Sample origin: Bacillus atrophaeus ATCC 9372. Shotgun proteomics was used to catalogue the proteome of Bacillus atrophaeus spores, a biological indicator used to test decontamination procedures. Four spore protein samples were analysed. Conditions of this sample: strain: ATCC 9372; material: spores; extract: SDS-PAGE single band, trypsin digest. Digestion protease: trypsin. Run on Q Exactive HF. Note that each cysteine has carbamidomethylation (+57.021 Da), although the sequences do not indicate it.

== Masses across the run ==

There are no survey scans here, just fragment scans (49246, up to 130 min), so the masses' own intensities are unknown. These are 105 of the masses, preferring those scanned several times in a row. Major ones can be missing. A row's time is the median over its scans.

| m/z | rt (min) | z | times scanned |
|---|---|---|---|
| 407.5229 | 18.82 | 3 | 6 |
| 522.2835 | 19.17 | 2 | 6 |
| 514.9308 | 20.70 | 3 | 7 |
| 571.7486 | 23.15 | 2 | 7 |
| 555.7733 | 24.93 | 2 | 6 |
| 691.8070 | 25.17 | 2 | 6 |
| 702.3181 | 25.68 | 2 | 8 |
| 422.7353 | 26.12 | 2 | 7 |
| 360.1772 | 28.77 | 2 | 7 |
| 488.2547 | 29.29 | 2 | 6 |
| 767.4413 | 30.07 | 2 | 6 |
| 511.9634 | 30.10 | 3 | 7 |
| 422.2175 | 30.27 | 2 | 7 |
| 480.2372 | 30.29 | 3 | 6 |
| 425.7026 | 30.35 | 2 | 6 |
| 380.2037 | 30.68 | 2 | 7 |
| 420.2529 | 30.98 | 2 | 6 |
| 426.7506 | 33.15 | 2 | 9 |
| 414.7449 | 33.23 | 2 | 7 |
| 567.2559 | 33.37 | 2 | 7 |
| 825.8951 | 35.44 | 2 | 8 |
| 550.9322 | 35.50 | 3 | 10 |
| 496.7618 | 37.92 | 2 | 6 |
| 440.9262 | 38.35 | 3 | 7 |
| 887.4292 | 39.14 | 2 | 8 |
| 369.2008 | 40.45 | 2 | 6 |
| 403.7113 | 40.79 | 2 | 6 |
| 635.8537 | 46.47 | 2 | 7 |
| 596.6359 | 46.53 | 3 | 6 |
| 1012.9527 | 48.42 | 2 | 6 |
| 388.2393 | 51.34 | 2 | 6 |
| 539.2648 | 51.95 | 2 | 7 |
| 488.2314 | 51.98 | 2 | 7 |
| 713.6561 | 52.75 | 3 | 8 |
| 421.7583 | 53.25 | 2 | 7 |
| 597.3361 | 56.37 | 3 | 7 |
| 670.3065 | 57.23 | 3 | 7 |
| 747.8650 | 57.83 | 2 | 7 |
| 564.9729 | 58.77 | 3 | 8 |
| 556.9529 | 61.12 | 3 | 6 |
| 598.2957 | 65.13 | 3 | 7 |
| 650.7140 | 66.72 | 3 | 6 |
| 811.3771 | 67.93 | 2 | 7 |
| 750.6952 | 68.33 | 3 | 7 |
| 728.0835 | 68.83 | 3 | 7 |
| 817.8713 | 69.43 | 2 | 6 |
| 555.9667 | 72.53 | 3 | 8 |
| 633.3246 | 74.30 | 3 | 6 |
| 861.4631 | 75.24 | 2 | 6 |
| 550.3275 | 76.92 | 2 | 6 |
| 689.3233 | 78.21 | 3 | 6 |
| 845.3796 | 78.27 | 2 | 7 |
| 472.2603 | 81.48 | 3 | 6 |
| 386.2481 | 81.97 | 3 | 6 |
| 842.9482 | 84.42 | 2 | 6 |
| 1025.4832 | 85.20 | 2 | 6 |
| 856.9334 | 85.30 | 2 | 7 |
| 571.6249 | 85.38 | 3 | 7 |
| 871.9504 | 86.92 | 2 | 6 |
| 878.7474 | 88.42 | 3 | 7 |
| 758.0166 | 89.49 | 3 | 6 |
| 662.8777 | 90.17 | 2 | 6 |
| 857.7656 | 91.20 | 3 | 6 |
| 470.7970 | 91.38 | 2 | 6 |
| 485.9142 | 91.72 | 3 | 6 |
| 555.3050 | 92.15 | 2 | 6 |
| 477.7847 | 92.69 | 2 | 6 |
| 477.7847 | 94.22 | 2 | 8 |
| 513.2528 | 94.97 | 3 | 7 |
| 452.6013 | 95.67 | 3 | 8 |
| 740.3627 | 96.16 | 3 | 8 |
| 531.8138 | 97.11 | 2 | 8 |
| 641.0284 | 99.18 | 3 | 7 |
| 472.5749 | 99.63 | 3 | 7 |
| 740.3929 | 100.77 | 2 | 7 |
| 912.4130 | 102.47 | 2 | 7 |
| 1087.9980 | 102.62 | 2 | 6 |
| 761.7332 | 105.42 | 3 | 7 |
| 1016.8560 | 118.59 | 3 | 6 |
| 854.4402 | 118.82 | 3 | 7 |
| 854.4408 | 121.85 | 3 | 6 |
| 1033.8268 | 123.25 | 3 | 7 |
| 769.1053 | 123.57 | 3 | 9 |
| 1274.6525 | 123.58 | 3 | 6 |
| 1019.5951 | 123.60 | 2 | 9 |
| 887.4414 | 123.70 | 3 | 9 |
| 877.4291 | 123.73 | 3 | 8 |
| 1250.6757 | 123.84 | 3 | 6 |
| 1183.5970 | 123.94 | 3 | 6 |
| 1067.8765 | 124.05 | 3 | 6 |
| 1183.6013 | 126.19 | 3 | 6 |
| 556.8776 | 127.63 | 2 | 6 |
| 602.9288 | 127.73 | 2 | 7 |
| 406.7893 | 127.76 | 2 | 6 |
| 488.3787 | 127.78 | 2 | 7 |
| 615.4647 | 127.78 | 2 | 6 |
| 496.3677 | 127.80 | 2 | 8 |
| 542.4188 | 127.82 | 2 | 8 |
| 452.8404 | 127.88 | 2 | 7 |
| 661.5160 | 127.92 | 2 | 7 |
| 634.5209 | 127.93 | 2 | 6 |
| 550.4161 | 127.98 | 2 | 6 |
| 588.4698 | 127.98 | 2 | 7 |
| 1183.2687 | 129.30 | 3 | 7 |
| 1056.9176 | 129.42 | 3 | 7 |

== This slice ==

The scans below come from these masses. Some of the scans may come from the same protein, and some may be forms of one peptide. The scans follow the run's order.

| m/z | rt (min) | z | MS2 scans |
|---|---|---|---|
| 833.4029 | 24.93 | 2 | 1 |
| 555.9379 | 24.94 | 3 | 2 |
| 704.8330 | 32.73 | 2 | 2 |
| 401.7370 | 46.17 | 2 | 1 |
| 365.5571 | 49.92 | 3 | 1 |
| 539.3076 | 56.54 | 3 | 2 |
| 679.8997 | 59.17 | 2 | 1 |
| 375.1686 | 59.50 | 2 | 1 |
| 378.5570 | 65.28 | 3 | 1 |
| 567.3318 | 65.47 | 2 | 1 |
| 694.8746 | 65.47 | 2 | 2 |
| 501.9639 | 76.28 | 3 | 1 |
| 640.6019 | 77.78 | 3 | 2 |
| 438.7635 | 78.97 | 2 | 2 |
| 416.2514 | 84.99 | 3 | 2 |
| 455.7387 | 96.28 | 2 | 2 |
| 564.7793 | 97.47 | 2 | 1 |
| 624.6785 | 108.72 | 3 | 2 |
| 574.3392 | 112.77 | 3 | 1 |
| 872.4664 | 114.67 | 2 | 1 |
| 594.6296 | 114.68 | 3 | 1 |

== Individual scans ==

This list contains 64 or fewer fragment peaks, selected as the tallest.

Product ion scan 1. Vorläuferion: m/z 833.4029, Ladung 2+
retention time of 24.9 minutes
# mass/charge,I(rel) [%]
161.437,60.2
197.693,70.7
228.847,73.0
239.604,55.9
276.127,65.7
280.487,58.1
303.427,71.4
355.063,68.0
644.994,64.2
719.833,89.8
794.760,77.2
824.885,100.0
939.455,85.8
Fragment matches:
* 719.833 = y11^2
* 824.885 = precursor-NH3^2
* 939.455 = y7
Proposed peptide: INSFQHTEYNREK, probability 60%

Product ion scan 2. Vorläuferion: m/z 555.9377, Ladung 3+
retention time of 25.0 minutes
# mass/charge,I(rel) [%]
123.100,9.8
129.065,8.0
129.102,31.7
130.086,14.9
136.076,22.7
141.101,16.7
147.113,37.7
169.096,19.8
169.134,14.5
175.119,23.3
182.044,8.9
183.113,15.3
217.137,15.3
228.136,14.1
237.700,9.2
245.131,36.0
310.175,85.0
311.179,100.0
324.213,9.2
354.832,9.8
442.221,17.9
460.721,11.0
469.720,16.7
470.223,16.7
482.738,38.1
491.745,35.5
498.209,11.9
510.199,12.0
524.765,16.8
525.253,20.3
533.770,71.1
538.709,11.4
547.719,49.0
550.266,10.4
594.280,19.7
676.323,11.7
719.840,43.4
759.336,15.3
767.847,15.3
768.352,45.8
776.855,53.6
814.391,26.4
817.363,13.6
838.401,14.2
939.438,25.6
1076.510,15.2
Fragment matches:
* 129.102 = y1-H2O
* 130.086 = y1-NH3
* 136.076 = immonium Y
* 147.113 = y1
* 228.136 = b2
* 470.223 = y7^2
* 550.266 = precursor-NH3^3
* 594.280 = y9-NH3^2
* 676.323 = y10^2
* 719.840 = y11^2
* 767.847 = y12-H2O^2
* 768.352 = y12-NH3^2
* 776.855 = y12^2
* 838.401 = y6
* 939.438 = y7
* 1076.510 = y8
Proposed peptide: INSFQHTEYNREK, probability 99%

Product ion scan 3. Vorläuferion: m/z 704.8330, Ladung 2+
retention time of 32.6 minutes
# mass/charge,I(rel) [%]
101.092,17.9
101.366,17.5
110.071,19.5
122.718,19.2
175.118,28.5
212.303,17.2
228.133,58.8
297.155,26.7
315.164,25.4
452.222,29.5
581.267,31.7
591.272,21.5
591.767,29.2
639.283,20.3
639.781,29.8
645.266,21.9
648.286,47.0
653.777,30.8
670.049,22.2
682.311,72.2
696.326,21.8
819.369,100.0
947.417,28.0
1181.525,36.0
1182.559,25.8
Against scan 2, the neutral mass is about 257.14 Da lighter. The peaks in common include scan 2's b2. Moved by the same mass, divided by the ion's charge: that scan's y6 to 581.267 (y4 here), y7 to 682.311 (y5 here), y8 to 819.369 (y6 here), y11^2 to 591.272 (y9^2 here), y12^2 to 648.286 (y10^2 here).
Fragment matches:
* 110.071 = immonium H
* 175.118 = y1
* 228.133 = b2
* 297.155 = b3-H2O
* 315.164 = b3
* 452.222 = y3
* 581.267 = y4
* 591.272 = y9^2
* 639.283 = y10-H2O^2
* 639.781 = y10-NH3^2
* 648.286 = y10^2
* 682.311 = y5
* 696.326 = precursor-NH3^2
* 819.369 = y6
* 947.417 = y7
* 1181.525 = y9
Proposed peptide: INSFQHTEYNR, probability 99%

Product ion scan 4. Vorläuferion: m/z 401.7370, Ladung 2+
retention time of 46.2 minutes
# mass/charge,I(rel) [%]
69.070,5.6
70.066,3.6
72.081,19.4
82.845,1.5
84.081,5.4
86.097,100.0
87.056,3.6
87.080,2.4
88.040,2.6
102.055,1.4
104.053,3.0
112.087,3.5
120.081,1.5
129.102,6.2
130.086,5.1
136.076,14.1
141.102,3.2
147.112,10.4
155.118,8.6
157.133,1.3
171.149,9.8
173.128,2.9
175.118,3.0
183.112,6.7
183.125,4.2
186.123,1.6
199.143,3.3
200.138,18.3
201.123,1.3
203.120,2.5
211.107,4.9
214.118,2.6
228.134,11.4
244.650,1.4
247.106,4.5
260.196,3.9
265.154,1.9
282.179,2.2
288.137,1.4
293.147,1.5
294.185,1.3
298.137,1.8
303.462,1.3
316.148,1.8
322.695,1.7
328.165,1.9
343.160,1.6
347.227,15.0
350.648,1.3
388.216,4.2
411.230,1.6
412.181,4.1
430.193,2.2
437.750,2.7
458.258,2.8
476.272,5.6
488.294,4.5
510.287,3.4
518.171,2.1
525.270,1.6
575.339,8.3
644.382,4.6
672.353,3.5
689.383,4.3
Fragment matches:
* 72.081 = immonium V
* 84.081 = immonium K-NH3
* 86.097 = immonium L/I
* 87.056 = immonium N
* 102.055 = immonium E
* 129.102 = y1-H2O
* 130.086 = y1-NH3
* 147.112 = y1
* 173.128 = SI-CO internal
* 183.112 = SI-H2O internal
* 186.123 = NV-CO internal
* 200.138 = a2
* 201.123 = SI internal
* 211.107 = b2-NH3
* 214.118 = NV internal
* 228.134 = b2
* 260.196 = y2
* 298.137 = VES-H2O internal
* 316.148 = VES internal
* 343.160 = NVE internal
* 347.227 = y3
* 430.193 = NVES internal
* 458.258 = y4-H2O
* 476.272 = y4
* 525.270 = b5-H2O
* 575.339 = y5
* 672.353 = y6-NH3
* 689.383 = y6
Proposed peptide: INVESIK, probability 99%

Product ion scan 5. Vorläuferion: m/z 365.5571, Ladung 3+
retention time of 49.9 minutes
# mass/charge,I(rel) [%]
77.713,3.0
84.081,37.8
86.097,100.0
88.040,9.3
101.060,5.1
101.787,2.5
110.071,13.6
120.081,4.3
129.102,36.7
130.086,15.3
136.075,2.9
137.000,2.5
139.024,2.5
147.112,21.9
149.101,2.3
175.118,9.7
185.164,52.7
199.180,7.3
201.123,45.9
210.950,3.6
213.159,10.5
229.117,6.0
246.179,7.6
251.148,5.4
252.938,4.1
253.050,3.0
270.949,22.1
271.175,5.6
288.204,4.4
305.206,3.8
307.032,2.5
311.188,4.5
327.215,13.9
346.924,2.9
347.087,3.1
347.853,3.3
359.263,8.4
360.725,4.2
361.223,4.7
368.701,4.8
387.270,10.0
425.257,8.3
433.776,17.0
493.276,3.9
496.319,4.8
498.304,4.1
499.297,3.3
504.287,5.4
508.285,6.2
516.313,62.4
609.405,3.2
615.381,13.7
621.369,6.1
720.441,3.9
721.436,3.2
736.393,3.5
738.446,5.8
Fragment matches:
* 84.081 = immonium K-NH3
* 86.097 = immonium L/I
* 88.040 = a1
* 110.071 = immonium H
* 129.102 = y1-H2O
* 130.086 = y1-NH3
* 147.112 = y1
* 185.164 = LV-CO internal
* 201.123 = a2
* 213.159 = LV internal
* 229.117 = b2
* 246.179 = y2
* 251.148 = LH internal
* 305.206 = y5^2
* 327.215 = y8^3
* 359.263 = y3
* 360.725 = y6-H2O^2
* 368.701 = b6^2
* 425.257 = y7-NH3^2
* 433.776 = y7^2
* 493.276 = ELHL internal
* 496.319 = y4
* 508.285 = KELH internal
* 609.405 = y5
* 720.441 = y6-H2O
* 736.393 = b6
* 738.446 = y6
Proposed peptide: DIKELHLVK, probability 99%

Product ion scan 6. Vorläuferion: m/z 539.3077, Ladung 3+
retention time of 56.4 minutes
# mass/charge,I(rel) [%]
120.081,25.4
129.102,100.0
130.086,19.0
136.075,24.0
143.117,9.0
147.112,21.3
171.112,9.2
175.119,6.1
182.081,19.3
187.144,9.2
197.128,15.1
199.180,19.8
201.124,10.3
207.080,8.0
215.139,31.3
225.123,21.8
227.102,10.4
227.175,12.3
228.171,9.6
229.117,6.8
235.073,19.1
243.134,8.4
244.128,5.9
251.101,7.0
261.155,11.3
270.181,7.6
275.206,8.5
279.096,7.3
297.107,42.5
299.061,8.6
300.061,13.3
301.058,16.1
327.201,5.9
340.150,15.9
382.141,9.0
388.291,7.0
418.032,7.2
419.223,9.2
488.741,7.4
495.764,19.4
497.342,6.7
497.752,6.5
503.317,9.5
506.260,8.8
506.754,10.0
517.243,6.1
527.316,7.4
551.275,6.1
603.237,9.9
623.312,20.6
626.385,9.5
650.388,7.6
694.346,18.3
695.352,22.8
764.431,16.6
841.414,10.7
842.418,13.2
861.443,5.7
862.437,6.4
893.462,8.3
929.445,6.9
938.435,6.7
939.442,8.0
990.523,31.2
Fragment matches:
* 120.081 = immonium F
* 129.102 = y1-H2O
* 130.086 = y1-NH3
* 147.112 = y1
* 228.171 = b2
* 270.181 = GIV internal
* 275.206 = y2
* 388.291 = y3
* 495.764 = y8^2
* 497.342 = b5
* 503.317 = y4
* 551.275 = y9-H2O^2
* 603.237 = PENFD internal
* 626.385 = b6
* 650.388 = y5
* 764.431 = y6
* 893.462 = y7
* 990.523 = y8
Proposed peptide: VKGIVEPENFDIKK, probability 99%

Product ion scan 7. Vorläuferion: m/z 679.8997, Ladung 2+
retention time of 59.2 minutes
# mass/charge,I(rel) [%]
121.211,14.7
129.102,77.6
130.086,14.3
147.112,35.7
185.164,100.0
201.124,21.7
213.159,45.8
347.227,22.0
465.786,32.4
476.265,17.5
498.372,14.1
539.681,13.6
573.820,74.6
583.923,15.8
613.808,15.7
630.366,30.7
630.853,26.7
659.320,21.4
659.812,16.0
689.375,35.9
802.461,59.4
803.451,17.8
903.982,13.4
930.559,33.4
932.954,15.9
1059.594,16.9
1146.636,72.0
Relative to scan 4, the neutral mass is about 556.33 Da heavier. Recurring here: that scan's y1, y3, y4 and y6.
Fragment matches:
* 129.102 = y1-H2O
* 130.086 = y1-NH3
* 147.112 = y1
* 185.164 = a2
* 201.124 = LS internal
* 213.159 = b2
* 347.227 = y3
* 465.786 = y8^2
* 476.265 = y4
* 573.820 = y10^2
* 630.366 = y11^2
* 689.375 = y6
* 802.461 = y7
* 930.559 = y8
* 1059.594 = y9
* 1146.636 = y10
Proposed peptide: VLSEKINVESIK, probability 99%

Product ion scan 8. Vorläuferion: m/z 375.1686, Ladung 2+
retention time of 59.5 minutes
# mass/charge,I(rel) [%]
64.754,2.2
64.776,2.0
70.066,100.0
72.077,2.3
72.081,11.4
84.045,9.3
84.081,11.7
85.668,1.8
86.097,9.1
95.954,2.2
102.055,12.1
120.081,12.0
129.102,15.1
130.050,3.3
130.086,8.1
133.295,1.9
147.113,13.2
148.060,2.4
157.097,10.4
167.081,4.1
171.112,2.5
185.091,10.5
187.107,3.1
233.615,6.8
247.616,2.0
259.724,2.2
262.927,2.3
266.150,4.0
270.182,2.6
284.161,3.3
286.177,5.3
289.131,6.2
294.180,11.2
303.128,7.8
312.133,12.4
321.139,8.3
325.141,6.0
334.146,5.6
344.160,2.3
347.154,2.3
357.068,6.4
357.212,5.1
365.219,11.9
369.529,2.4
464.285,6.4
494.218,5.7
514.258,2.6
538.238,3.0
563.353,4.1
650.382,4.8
Fragment matches: no ion series assigned
Proposed peptide: no reliable match

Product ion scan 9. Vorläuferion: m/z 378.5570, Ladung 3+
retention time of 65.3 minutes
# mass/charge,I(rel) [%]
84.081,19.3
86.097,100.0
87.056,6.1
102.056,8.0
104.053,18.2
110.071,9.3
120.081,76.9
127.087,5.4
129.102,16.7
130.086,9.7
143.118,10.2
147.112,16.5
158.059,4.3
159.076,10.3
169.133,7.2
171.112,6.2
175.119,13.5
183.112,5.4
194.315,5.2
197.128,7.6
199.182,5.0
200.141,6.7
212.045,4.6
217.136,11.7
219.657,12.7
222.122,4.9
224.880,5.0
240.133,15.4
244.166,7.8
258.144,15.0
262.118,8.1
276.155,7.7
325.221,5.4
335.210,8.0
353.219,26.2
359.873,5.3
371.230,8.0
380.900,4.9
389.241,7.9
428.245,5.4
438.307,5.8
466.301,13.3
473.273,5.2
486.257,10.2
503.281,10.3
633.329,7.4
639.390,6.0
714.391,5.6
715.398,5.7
Fragment matches:
* 84.081 = immonium K-NH3
* 86.097 = immonium L/I
* 87.056 = immonium N
* 102.056 = a1
* 120.081 = immonium F
* 129.102 = y1-H2O
* 130.086 = y1-NH3
* 147.112 = y1
* 240.133 = b2-H2O
* 258.144 = b2
* 262.118 = FN internal
* 276.155 = y2
* 353.219 = b3-H2O
* 371.230 = b3
* 389.241 = y3
* 466.301 = b4-H2O
* 486.257 = y4-NH3
* 503.281 = y4
* 633.329 = y5-NH3
Proposed peptide: EKIIFNLEK, probability 99%

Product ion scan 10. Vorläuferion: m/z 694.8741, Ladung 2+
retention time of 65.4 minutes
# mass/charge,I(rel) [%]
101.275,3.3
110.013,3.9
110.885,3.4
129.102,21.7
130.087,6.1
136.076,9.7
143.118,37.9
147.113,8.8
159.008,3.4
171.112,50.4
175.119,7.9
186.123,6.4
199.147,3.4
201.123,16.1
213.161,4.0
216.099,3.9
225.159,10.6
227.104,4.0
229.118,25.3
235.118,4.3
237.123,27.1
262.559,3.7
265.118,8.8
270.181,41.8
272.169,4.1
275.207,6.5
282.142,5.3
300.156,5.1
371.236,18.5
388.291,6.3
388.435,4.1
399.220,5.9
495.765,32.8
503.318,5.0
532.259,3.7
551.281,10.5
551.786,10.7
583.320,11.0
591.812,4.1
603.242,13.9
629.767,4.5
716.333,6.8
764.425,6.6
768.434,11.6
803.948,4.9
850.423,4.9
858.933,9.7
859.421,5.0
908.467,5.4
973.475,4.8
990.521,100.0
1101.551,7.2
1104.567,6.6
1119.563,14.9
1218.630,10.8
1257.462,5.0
Relative to scan 6, the neutral mass is about 227.17 Da lighter. Recurring here: scan 6's y1, y2, y3, y4, y6, y8 and y8^2. Moved by the same mass: that scan's b5 to 270.181 (b3 here), b6 to 399.220 (b4 here).
Fragment matches:
* 129.102 = y1-H2O
* 130.087 = y1-NH3
* 143.118 = a2
* 147.113 = y1
* 171.112 = b2
* 201.123 = VE-CO internal
* 213.161 = IV internal
* 227.104 = EP internal
* 229.118 = VE internal
* 270.181 = b3
* 275.207 = y2
* 388.291 = y3
* 399.220 = b4
* 495.765 = y8^2
* 503.318 = y4
* 551.281 = y9-H2O^2
* 551.786 = y9-H2O^2 13C
* 603.242 = PENFD internal
* 764.425 = y6
* 990.521 = y8
* 1101.551 = y9-H2O
* 1119.563 = y9
* 1218.630 = y10
Proposed peptide: GIVEPENFDIKK, probability 99%

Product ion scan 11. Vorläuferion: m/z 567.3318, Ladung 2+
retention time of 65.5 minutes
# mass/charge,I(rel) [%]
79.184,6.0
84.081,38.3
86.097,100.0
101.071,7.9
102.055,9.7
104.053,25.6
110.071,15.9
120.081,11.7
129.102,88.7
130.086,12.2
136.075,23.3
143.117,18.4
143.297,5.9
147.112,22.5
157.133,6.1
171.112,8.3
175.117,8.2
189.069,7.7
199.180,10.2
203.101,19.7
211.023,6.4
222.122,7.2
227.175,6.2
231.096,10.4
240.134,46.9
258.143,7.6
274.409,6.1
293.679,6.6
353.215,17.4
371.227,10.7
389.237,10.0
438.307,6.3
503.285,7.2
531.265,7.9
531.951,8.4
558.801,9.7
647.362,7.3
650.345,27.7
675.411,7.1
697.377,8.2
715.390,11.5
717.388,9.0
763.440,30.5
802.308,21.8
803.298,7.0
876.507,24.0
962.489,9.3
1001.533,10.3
Same neutral mass as scan 9, in a different charge state and at about the same time. Recurring here: scan 9's b2, b3, y1, y3 and y4.
Fragment matches:
* 84.081 = immonium K-NH3
* 86.097 = immonium L/I
* 102.055 = a1
* 120.081 = immonium F
* 129.102 = y1-H2O
* 130.086 = y1-NH3
* 147.112 = y1
* 199.180 = II-CO internal
* 227.175 = II internal
* 240.134 = b2-H2O
* 258.143 = b2
* 353.215 = b3-H2O
* 371.227 = b3
* 389.237 = y3
* 503.285 = y4
* 650.345 = y5
* 763.440 = y6
* 876.507 = y7
Proposed peptide: EKIIFNLEK, probability 99%

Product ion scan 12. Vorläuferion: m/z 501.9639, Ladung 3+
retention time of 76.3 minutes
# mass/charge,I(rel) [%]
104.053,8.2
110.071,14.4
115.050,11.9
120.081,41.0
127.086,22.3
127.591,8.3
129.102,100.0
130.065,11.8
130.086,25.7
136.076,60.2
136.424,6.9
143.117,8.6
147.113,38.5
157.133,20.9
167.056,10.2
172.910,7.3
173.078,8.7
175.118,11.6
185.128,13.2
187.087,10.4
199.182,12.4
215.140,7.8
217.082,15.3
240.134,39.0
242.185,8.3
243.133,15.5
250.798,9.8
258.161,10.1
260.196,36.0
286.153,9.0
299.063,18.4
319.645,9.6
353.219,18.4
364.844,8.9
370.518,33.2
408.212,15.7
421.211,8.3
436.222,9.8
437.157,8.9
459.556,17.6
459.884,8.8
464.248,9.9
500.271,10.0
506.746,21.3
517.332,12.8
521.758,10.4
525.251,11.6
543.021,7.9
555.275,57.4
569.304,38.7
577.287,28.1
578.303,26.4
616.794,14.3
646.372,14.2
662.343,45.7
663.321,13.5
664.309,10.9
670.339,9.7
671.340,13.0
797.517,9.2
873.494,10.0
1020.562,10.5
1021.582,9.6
Relative to scan 9, the neutral mass is about 370.22 Da heavier. Shared peaks include that scan's y1. Moved by the same mass: scan 9's y2 to 646.372 (y5 here), y4 to 873.494 (y7 here).
Fragment matches:
* 120.081 = immonium F
* 129.102 = y1-H2O
* 130.086 = y1-NH3
* 147.113 = y1
* 240.134 = b2-H2O
* 242.185 = y2-H2O
* 260.196 = y2
* 353.219 = b3-H2O
* 500.271 = LEKE internal
* 517.332 = y4
* 646.372 = y5
* 873.494 = y7
* 1020.562 = y8
Proposed peptide: EKIIFNLEKELK, probability 90%

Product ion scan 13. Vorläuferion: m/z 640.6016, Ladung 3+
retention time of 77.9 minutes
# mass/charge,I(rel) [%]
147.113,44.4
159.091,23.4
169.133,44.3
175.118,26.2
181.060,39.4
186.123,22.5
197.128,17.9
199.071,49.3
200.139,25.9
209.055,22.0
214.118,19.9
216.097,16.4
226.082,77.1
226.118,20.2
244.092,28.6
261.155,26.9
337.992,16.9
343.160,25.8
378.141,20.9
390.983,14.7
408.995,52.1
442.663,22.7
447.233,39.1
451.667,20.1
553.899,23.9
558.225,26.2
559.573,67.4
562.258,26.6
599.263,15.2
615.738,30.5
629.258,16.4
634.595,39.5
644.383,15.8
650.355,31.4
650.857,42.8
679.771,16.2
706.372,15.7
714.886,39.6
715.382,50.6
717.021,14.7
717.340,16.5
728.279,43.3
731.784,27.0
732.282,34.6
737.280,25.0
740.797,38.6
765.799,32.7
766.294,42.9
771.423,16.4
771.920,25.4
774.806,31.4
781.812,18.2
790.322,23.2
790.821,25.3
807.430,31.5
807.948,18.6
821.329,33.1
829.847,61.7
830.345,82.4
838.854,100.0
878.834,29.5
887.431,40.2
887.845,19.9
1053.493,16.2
Fragment matches: no ion series assigned
Proposed peptide: none found

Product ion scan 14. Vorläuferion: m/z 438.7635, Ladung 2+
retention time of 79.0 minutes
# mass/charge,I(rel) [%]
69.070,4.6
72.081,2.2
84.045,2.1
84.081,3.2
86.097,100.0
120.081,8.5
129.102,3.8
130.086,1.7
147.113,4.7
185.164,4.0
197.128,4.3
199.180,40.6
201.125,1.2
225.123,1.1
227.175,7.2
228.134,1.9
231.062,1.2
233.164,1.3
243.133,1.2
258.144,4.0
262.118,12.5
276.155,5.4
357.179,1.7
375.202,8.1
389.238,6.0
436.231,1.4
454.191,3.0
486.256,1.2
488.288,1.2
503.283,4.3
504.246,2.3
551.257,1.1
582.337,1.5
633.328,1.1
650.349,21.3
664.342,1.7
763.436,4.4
Against scan 11, this peptide measures about 257.14 Da lighter. Recurring here: scan 11's y1, y3, y4, y5 and y6.
Fragment matches:
* 84.045 = immonium E-H2O
* 84.081 = immonium K-NH3
* 86.097 = immonium L/I
* 120.081 = immonium F
* 129.102 = y1-H2O
* 130.086 = y1-NH3
* 147.113 = y1
* 199.180 = a2
* 225.123 = LE-H2O internal
* 227.175 = b2
* 228.134 = NL internal
* 243.133 = LE internal
* 258.144 = y2-H2O
* 262.118 = FN internal
* 276.155 = y2
* 357.179 = NLE internal
* 375.202 = IFN internal
* 389.238 = y3
* 486.256 = y4-NH3
* 488.288 = b4
* 503.283 = y4
* 504.246 = FNLE internal
* 633.328 = y5-NH3
* 650.349 = y5
* 763.436 = y6
Proposed peptide: IIFNLEK, probability 99%

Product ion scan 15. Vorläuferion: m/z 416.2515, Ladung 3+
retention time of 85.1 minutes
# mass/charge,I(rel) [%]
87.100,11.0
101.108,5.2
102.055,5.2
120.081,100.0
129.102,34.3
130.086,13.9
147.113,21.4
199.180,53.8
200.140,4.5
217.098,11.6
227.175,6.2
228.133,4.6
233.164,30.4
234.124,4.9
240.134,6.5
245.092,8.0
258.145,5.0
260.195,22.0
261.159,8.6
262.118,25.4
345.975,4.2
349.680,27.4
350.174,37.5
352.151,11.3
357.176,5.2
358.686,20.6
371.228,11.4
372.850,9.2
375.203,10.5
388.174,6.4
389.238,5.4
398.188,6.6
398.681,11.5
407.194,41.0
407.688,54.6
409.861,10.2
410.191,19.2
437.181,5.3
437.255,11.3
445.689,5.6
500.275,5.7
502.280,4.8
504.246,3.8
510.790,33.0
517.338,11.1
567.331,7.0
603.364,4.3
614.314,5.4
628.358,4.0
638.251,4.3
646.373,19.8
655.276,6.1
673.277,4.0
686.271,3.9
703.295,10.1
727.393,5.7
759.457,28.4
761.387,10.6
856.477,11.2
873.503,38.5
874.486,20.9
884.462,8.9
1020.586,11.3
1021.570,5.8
Compared with scan 12, this peptide measures about 257.14 Da lighter. The peaks in common include scan 12's y1, y2, y4, y5 and y7.
Fragment matches:
* 101.108 = immonium K
* 102.055 = immonium E
* 120.081 = immonium F
* 129.102 = y1-H2O
* 130.086 = y1-NH3
* 147.113 = y1
* 199.180 = a2
* 200.140 = NL-CO internal
* 227.175 = b2
* 228.133 = NL internal
* 233.164 = IF-CO internal
* 234.124 = FN-CO internal
* 240.134 = EK-H2O internal
* 258.145 = EK internal
* 260.195 = y2
* 261.159 = IF internal
* 262.118 = FN internal
* 357.176 = NLE internal
* 371.228 = y3-H2O
* 375.203 = IFN internal
* 389.238 = y3
* 437.255 = y7^2
* 502.280 = y8-NH3^2
* 504.246 = FNLE internal
* 510.790 = y8^2
* 517.338 = y4
* 567.331 = y9^2
* 628.358 = y5-H2O
* 646.373 = y5
* 759.457 = y6
* 856.477 = y7-NH3
* 873.503 = y7
Proposed peptide: IIFNLEKELK, probability 99%

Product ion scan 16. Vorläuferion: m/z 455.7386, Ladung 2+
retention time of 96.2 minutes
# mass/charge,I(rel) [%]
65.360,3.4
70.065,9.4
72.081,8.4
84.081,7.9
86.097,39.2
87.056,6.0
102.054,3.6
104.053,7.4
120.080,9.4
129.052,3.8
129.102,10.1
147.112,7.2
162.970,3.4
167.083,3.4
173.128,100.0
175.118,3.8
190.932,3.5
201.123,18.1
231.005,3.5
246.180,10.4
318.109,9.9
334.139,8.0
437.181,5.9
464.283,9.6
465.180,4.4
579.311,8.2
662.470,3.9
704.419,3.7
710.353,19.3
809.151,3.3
Fragment matches:
* 72.081 = immonium V
* 84.081 = immonium K-NH3
* 86.097 = immonium L/I
* 104.053 = immonium M
* 120.080 = immonium F
* 129.102 = y1-H2O
* 147.112 = y1
* 173.128 = a2
* 201.123 = b2
* 246.180 = y2
* 318.109 = MDA internal
* 334.139 = DAF internal
* 464.283 = y4
* 465.180 = MDAF internal
* 579.311 = y5
* 710.353 = y6
Proposed peptide: SLMDAFVK, probability 99%

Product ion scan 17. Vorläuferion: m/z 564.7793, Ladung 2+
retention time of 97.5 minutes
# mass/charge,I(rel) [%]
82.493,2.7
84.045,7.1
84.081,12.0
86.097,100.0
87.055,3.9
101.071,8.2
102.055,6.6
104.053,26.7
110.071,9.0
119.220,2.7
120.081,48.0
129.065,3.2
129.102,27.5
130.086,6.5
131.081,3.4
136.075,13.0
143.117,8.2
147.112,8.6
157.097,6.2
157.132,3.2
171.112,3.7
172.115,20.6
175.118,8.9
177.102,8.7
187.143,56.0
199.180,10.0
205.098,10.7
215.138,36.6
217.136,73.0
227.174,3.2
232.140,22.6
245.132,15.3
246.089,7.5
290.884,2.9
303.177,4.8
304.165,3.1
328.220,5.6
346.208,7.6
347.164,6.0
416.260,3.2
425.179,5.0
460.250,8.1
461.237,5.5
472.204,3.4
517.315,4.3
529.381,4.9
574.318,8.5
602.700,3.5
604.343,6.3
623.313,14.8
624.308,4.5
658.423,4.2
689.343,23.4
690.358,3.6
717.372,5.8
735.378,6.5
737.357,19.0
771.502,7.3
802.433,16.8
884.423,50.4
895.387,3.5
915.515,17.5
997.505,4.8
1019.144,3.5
Fragment matches:
* 86.097 = immonium L/I
* 87.055 = immonium N
* 104.053 = immonium M
* 120.081 = immonium F
* 136.075 = immonium Y
* 175.118 = y1
* 217.136 = a2
* 232.140 = y2
* 245.132 = b2
* 347.164 = y3
* 425.179 = FNY internal
* 460.250 = y4
* 623.313 = y5
* 737.357 = y6
* 884.423 = y7
* 997.505 = y8
Proposed peptide: MIFNYLDGR, probability 99%
Likely also present: TLLIDLDGAAK (2+), giving y1 147.112, b2 215.138, b3 328.220, y4 346.208, y5 461.237, y6 574.318, y7 689.343, y8 802.433, y9 915.515

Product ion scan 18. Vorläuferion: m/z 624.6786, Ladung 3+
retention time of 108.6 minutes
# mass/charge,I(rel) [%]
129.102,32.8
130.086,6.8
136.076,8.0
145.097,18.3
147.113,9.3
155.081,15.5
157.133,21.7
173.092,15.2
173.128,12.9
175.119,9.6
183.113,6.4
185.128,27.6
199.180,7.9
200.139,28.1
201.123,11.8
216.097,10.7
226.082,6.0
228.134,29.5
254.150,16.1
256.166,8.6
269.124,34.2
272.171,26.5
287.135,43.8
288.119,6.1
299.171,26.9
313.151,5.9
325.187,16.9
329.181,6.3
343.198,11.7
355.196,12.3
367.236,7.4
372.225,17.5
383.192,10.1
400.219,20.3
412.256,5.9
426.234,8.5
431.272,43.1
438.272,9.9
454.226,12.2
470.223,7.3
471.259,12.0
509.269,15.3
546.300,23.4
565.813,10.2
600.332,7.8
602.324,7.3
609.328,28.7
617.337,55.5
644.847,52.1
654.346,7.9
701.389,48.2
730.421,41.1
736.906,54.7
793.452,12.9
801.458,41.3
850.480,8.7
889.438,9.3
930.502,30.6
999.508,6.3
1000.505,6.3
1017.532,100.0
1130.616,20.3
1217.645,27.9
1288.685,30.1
Fragment matches:
* 129.102 = y1-H2O
* 130.086 = y1-NH3
* 145.097 = a2
* 147.113 = y1
* 155.081 = b2-H2O
* 157.133 = LA-CO internal
* 173.092 = b2
* 173.128 = SI-CO internal
* 183.113 = SI-H2O internal
* 185.128 = LA internal
* 200.139 = NL-CO internal
* 201.123 = SI internal
* 216.097 = TN internal
* 228.134 = NL internal
* 256.166 = AIA internal
* 269.124 = b3-H2O
* 287.135 = b3
* 288.119 = SEA internal
* 299.171 = NLA internal
* 329.181 = TNL internal
* 343.198 = AIAS internal
* 372.225 = a4
* 383.192 = b4-NH3
* 400.219 = b4
* 412.256 = NLAI internal
* 431.272 = y4
* 454.226 = b5-NH3
* 471.259 = b5
* 509.269 = y10^2
* 546.300 = y5
* 565.813 = y11^2
* 609.328 = y12^2
* 617.337 = y6
* 644.847 = y13^2
* 701.389 = y14^2
* 730.421 = y7
* 736.906 = y15^2
* 793.452 = y16^2
* 801.458 = y8
* 930.502 = y9
* 1000.505 = y10-NH3
* 1017.532 = y10
* 1130.616 = y11
* 1217.645 = y12
* 1288.685 = y13
Proposed peptide: ATNLAIASISEAIADAGRK, probability 99%

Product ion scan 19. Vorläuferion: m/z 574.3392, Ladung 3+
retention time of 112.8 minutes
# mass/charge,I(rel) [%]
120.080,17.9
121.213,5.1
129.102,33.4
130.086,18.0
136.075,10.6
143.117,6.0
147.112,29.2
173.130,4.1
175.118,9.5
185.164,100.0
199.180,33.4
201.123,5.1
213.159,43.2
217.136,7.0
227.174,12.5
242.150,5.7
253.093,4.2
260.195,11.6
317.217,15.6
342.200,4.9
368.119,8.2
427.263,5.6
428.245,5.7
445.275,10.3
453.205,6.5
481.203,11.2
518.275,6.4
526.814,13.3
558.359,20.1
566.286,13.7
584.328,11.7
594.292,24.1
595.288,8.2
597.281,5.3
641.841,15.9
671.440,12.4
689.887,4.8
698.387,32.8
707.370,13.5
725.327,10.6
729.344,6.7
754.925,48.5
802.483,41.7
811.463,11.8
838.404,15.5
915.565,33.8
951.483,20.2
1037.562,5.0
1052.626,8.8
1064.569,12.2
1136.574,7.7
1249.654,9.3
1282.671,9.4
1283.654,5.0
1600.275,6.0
Fragment matches:
* 129.102 = y1-H2O
* 130.086 = y1-NH3
* 147.112 = y1
* 185.164 = a2
* 199.180 = LL-CO internal
* 213.159 = b2
* 227.174 = LL internal
* 242.150 = LQ internal
* 253.093 = DH internal
* 260.195 = y2
* 317.217 = y3
* 342.200 = LLD internal
* 368.119 = DDH internal
* 427.263 = y4-H2O
* 428.245 = y4-NH3
* 445.275 = y4
* 481.203 = LDDH internal
* 526.814 = y9^2
* 558.359 = y5
* 584.328 = y10^2
* 641.841 = y11^2
* 671.440 = y6
* 698.387 = y12^2
* 754.925 = y13^2
* 802.483 = y7
* 811.463 = y14^2
* 915.565 = y8
* 1052.626 = y9
* 1282.671 = y11
Proposed peptide: VLLLDDHLMILQGIK, probability 99%

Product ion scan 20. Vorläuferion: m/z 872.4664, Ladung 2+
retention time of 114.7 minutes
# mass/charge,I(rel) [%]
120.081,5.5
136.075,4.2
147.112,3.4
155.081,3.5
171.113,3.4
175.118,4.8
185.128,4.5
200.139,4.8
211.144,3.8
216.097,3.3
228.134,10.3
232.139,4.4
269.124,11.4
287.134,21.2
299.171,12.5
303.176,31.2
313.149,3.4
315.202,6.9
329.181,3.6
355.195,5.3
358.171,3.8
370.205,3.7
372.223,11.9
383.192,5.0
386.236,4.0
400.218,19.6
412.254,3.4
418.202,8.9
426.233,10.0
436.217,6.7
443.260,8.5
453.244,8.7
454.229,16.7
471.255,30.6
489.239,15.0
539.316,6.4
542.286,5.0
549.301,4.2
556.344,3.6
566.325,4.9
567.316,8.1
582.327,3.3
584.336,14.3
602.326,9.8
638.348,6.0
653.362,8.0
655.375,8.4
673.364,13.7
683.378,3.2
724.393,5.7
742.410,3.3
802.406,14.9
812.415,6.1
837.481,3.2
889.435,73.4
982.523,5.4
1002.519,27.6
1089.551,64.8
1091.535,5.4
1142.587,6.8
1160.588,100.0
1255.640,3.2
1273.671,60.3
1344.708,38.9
Against scan 18, this peptide measures about 128.10 Da lighter. The peaks in common include that scan's b3, b4 and b5. Shifted by that mass: that scan's y4 to 303.176 (y3 here), y5 to 418.202 (y4 here), y6 to 489.239 (y5 here), y7 to 602.326 (y6 here), y8 to 673.364 (y7 here).
Fragment matches:
* 155.081 = b2-H2O
* 175.118 = y1
* 185.128 = LA internal
* 200.139 = NL-CO internal
* 216.097 = TN internal
* 228.134 = NL internal
* 232.139 = y2
* 269.124 = b3-H2O
* 287.134 = b3
* 299.171 = NLA internal
* 303.176 = y3
* 329.181 = TNL internal
* 372.223 = a4
* 383.192 = b4-NH3
* 400.218 = b4
* 412.254 = NLAI internal
* 418.202 = y4
* 436.217 = y9-H2O^2
* 443.260 = a5
* 453.244 = b5-H2O
* 454.229 = b5-NH3
* 471.255 = b5
* 489.239 = y5
* 556.344 = a6
* 566.325 = b6-H2O
* 567.316 = b6-NH3
* 584.336 = b6
* 602.326 = y6
* 638.348 = b7-NH3
* 655.375 = b7
* 673.364 = y7
* 724.393 = b8-H2O
* 742.410 = b8
* 802.406 = y8
* 837.481 = b9-H2O
* 889.435 = y9
* 1002.519 = y10
* 1089.551 = y11
* 1160.588 = y12
* 1273.671 = y13
* 1344.708 = y14
Proposed peptide: ATNLAIASISEAIADAGR, probability 99%

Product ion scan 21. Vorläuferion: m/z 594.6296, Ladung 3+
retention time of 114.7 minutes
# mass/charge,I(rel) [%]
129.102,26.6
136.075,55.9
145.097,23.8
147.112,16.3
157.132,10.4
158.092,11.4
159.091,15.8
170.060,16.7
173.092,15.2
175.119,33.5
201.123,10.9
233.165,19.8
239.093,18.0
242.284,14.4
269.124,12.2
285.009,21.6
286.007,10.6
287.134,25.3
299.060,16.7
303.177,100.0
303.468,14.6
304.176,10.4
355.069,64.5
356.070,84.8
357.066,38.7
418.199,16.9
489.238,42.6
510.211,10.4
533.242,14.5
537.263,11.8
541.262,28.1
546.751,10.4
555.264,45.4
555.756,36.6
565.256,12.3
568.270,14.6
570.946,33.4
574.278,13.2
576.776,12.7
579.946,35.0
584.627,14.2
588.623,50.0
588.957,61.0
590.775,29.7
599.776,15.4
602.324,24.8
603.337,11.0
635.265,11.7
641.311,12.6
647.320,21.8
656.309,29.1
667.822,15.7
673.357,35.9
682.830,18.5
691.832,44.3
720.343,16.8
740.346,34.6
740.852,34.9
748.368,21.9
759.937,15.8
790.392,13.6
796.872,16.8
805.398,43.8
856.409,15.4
Against scan 20, the neutral mass is about 37.95 Da heavier. Shared peaks include that scan's b3, y1, y3, y4, y5, y6 and y7.
Fragment matches:
* 145.097 = a2
* 158.092 = y1-NH3
* 173.092 = b2
* 175.119 = y1
* 201.123 = SI internal
* 269.124 = b3-H2O
* 287.134 = b3
* 303.177 = y3
* 418.199 = y4
* 489.238 = y5
* 537.263 = y16^3
* 570.946 = y17^3
* 588.623 = precursor-H2O^3
* 588.957 = precursor-NH3^3
* 590.775 = y12-H2O^2
* 599.776 = y12^2
* 602.324 = y6
* 647.320 = y13-H2O^2
* 656.309 = y13^2
* 673.357 = y7
* 682.830 = y14-H2O^2
* 691.832 = y14^2
* 748.368 = y15^2
* 796.872 = y16-NH3^2
* 805.398 = y16^2
Proposed peptide: ATNLAIASISEAIADAGR, carrying a calcium ion in place of two protons (+37.947 Da) at an undetermined site, probability 90%

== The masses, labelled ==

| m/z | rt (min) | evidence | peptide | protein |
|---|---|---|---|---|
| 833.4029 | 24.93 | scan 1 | INSFQHTEYNREK (uncertain) | Beta-ketoacyl synthase (A0ABM9SYB9), if the peptide is right |
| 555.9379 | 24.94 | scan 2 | INSFQHTEYNREK | Beta-ketoacyl synthase (A0ABM9SYB9) |
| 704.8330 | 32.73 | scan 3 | INSFQHTEYNR | Beta-ketoacyl synthase (A0ABM9SYB9) |
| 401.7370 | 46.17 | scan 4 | INVESIK | Beta-ketoacyl synthase (A0ABM9SYB9) |
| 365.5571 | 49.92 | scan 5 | DIKELHLVK | argR |
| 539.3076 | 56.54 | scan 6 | VKGIVEPENFDIKK | Beta-ketoacyl synthase (A0ABM9SYB9) |
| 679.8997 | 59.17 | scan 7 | VLSEKINVESIK | Beta-ketoacyl synthase (A0ABM9SYB9) |
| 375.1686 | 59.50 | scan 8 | unknown | - |
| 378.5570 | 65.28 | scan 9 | EKIIFNLEK | Beta-ketoacyl synthase (A0ABM9SYB9) |
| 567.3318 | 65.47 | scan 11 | EKIIFNLEK | Beta-ketoacyl synthase (A0ABM9SYB9) |
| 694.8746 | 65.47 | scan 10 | GIVEPENFDIKK | Beta-ketoacyl synthase (A0ABM9SYB9) |
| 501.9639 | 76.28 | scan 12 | EKIIFNLEKELK | Beta-ketoacyl synthase (A0ABM9SYB9) |
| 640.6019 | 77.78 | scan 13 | unknown | - |
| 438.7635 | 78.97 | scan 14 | IIFNLEK | Beta-ketoacyl synthase (A0ABM9SYB9) |
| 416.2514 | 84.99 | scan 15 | IIFNLEKELK | Beta-ketoacyl synthase (A0ABM9SYB9) |
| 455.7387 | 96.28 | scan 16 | SLMDAFVK | argR |
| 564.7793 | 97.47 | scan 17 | MIFNYLDGR | Beta-ketoacyl synthase (A0ABM9SYB9) |
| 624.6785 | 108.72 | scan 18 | ATNLAIASISEAIADAGRK | Beta-ketoacyl synthase (A0ABM9SYB9) |
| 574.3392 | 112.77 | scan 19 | VLLLDDHLMILQGIK | DNA-binding response regulator, luxR family protein (A0ABN3Z569) |
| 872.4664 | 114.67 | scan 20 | ATNLAIASISEAIADAGR | Beta-ketoacyl synthase (A0ABM9SYB9) |
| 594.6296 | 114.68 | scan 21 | ATNLAIASISEAIADAGR + a calcium ion in place of two protons (+37.947 Da) (site open) | Beta-ketoacyl synthase (A0ABM9SYB9) |

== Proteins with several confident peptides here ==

- Scans 2, 3, 4, 6, 7, 9, 10, 11, 12, 14, 15, 17, 18, 20 and 21: 13 peptides of Beta-ketoacyl synthase (BATR1942_00930, A0ABM9SYB9). These scans cover residues 9-20, 25-38, 51-69, 210-232 and 250-258 of its 313 residues. Scan 1 may belong here too.
- Scans 5 and 16: 2 peptides of Arginine repressor (argR, A0ABM5LYV2). These scans cover residues 44-52 and 79-86 of its 149 residues.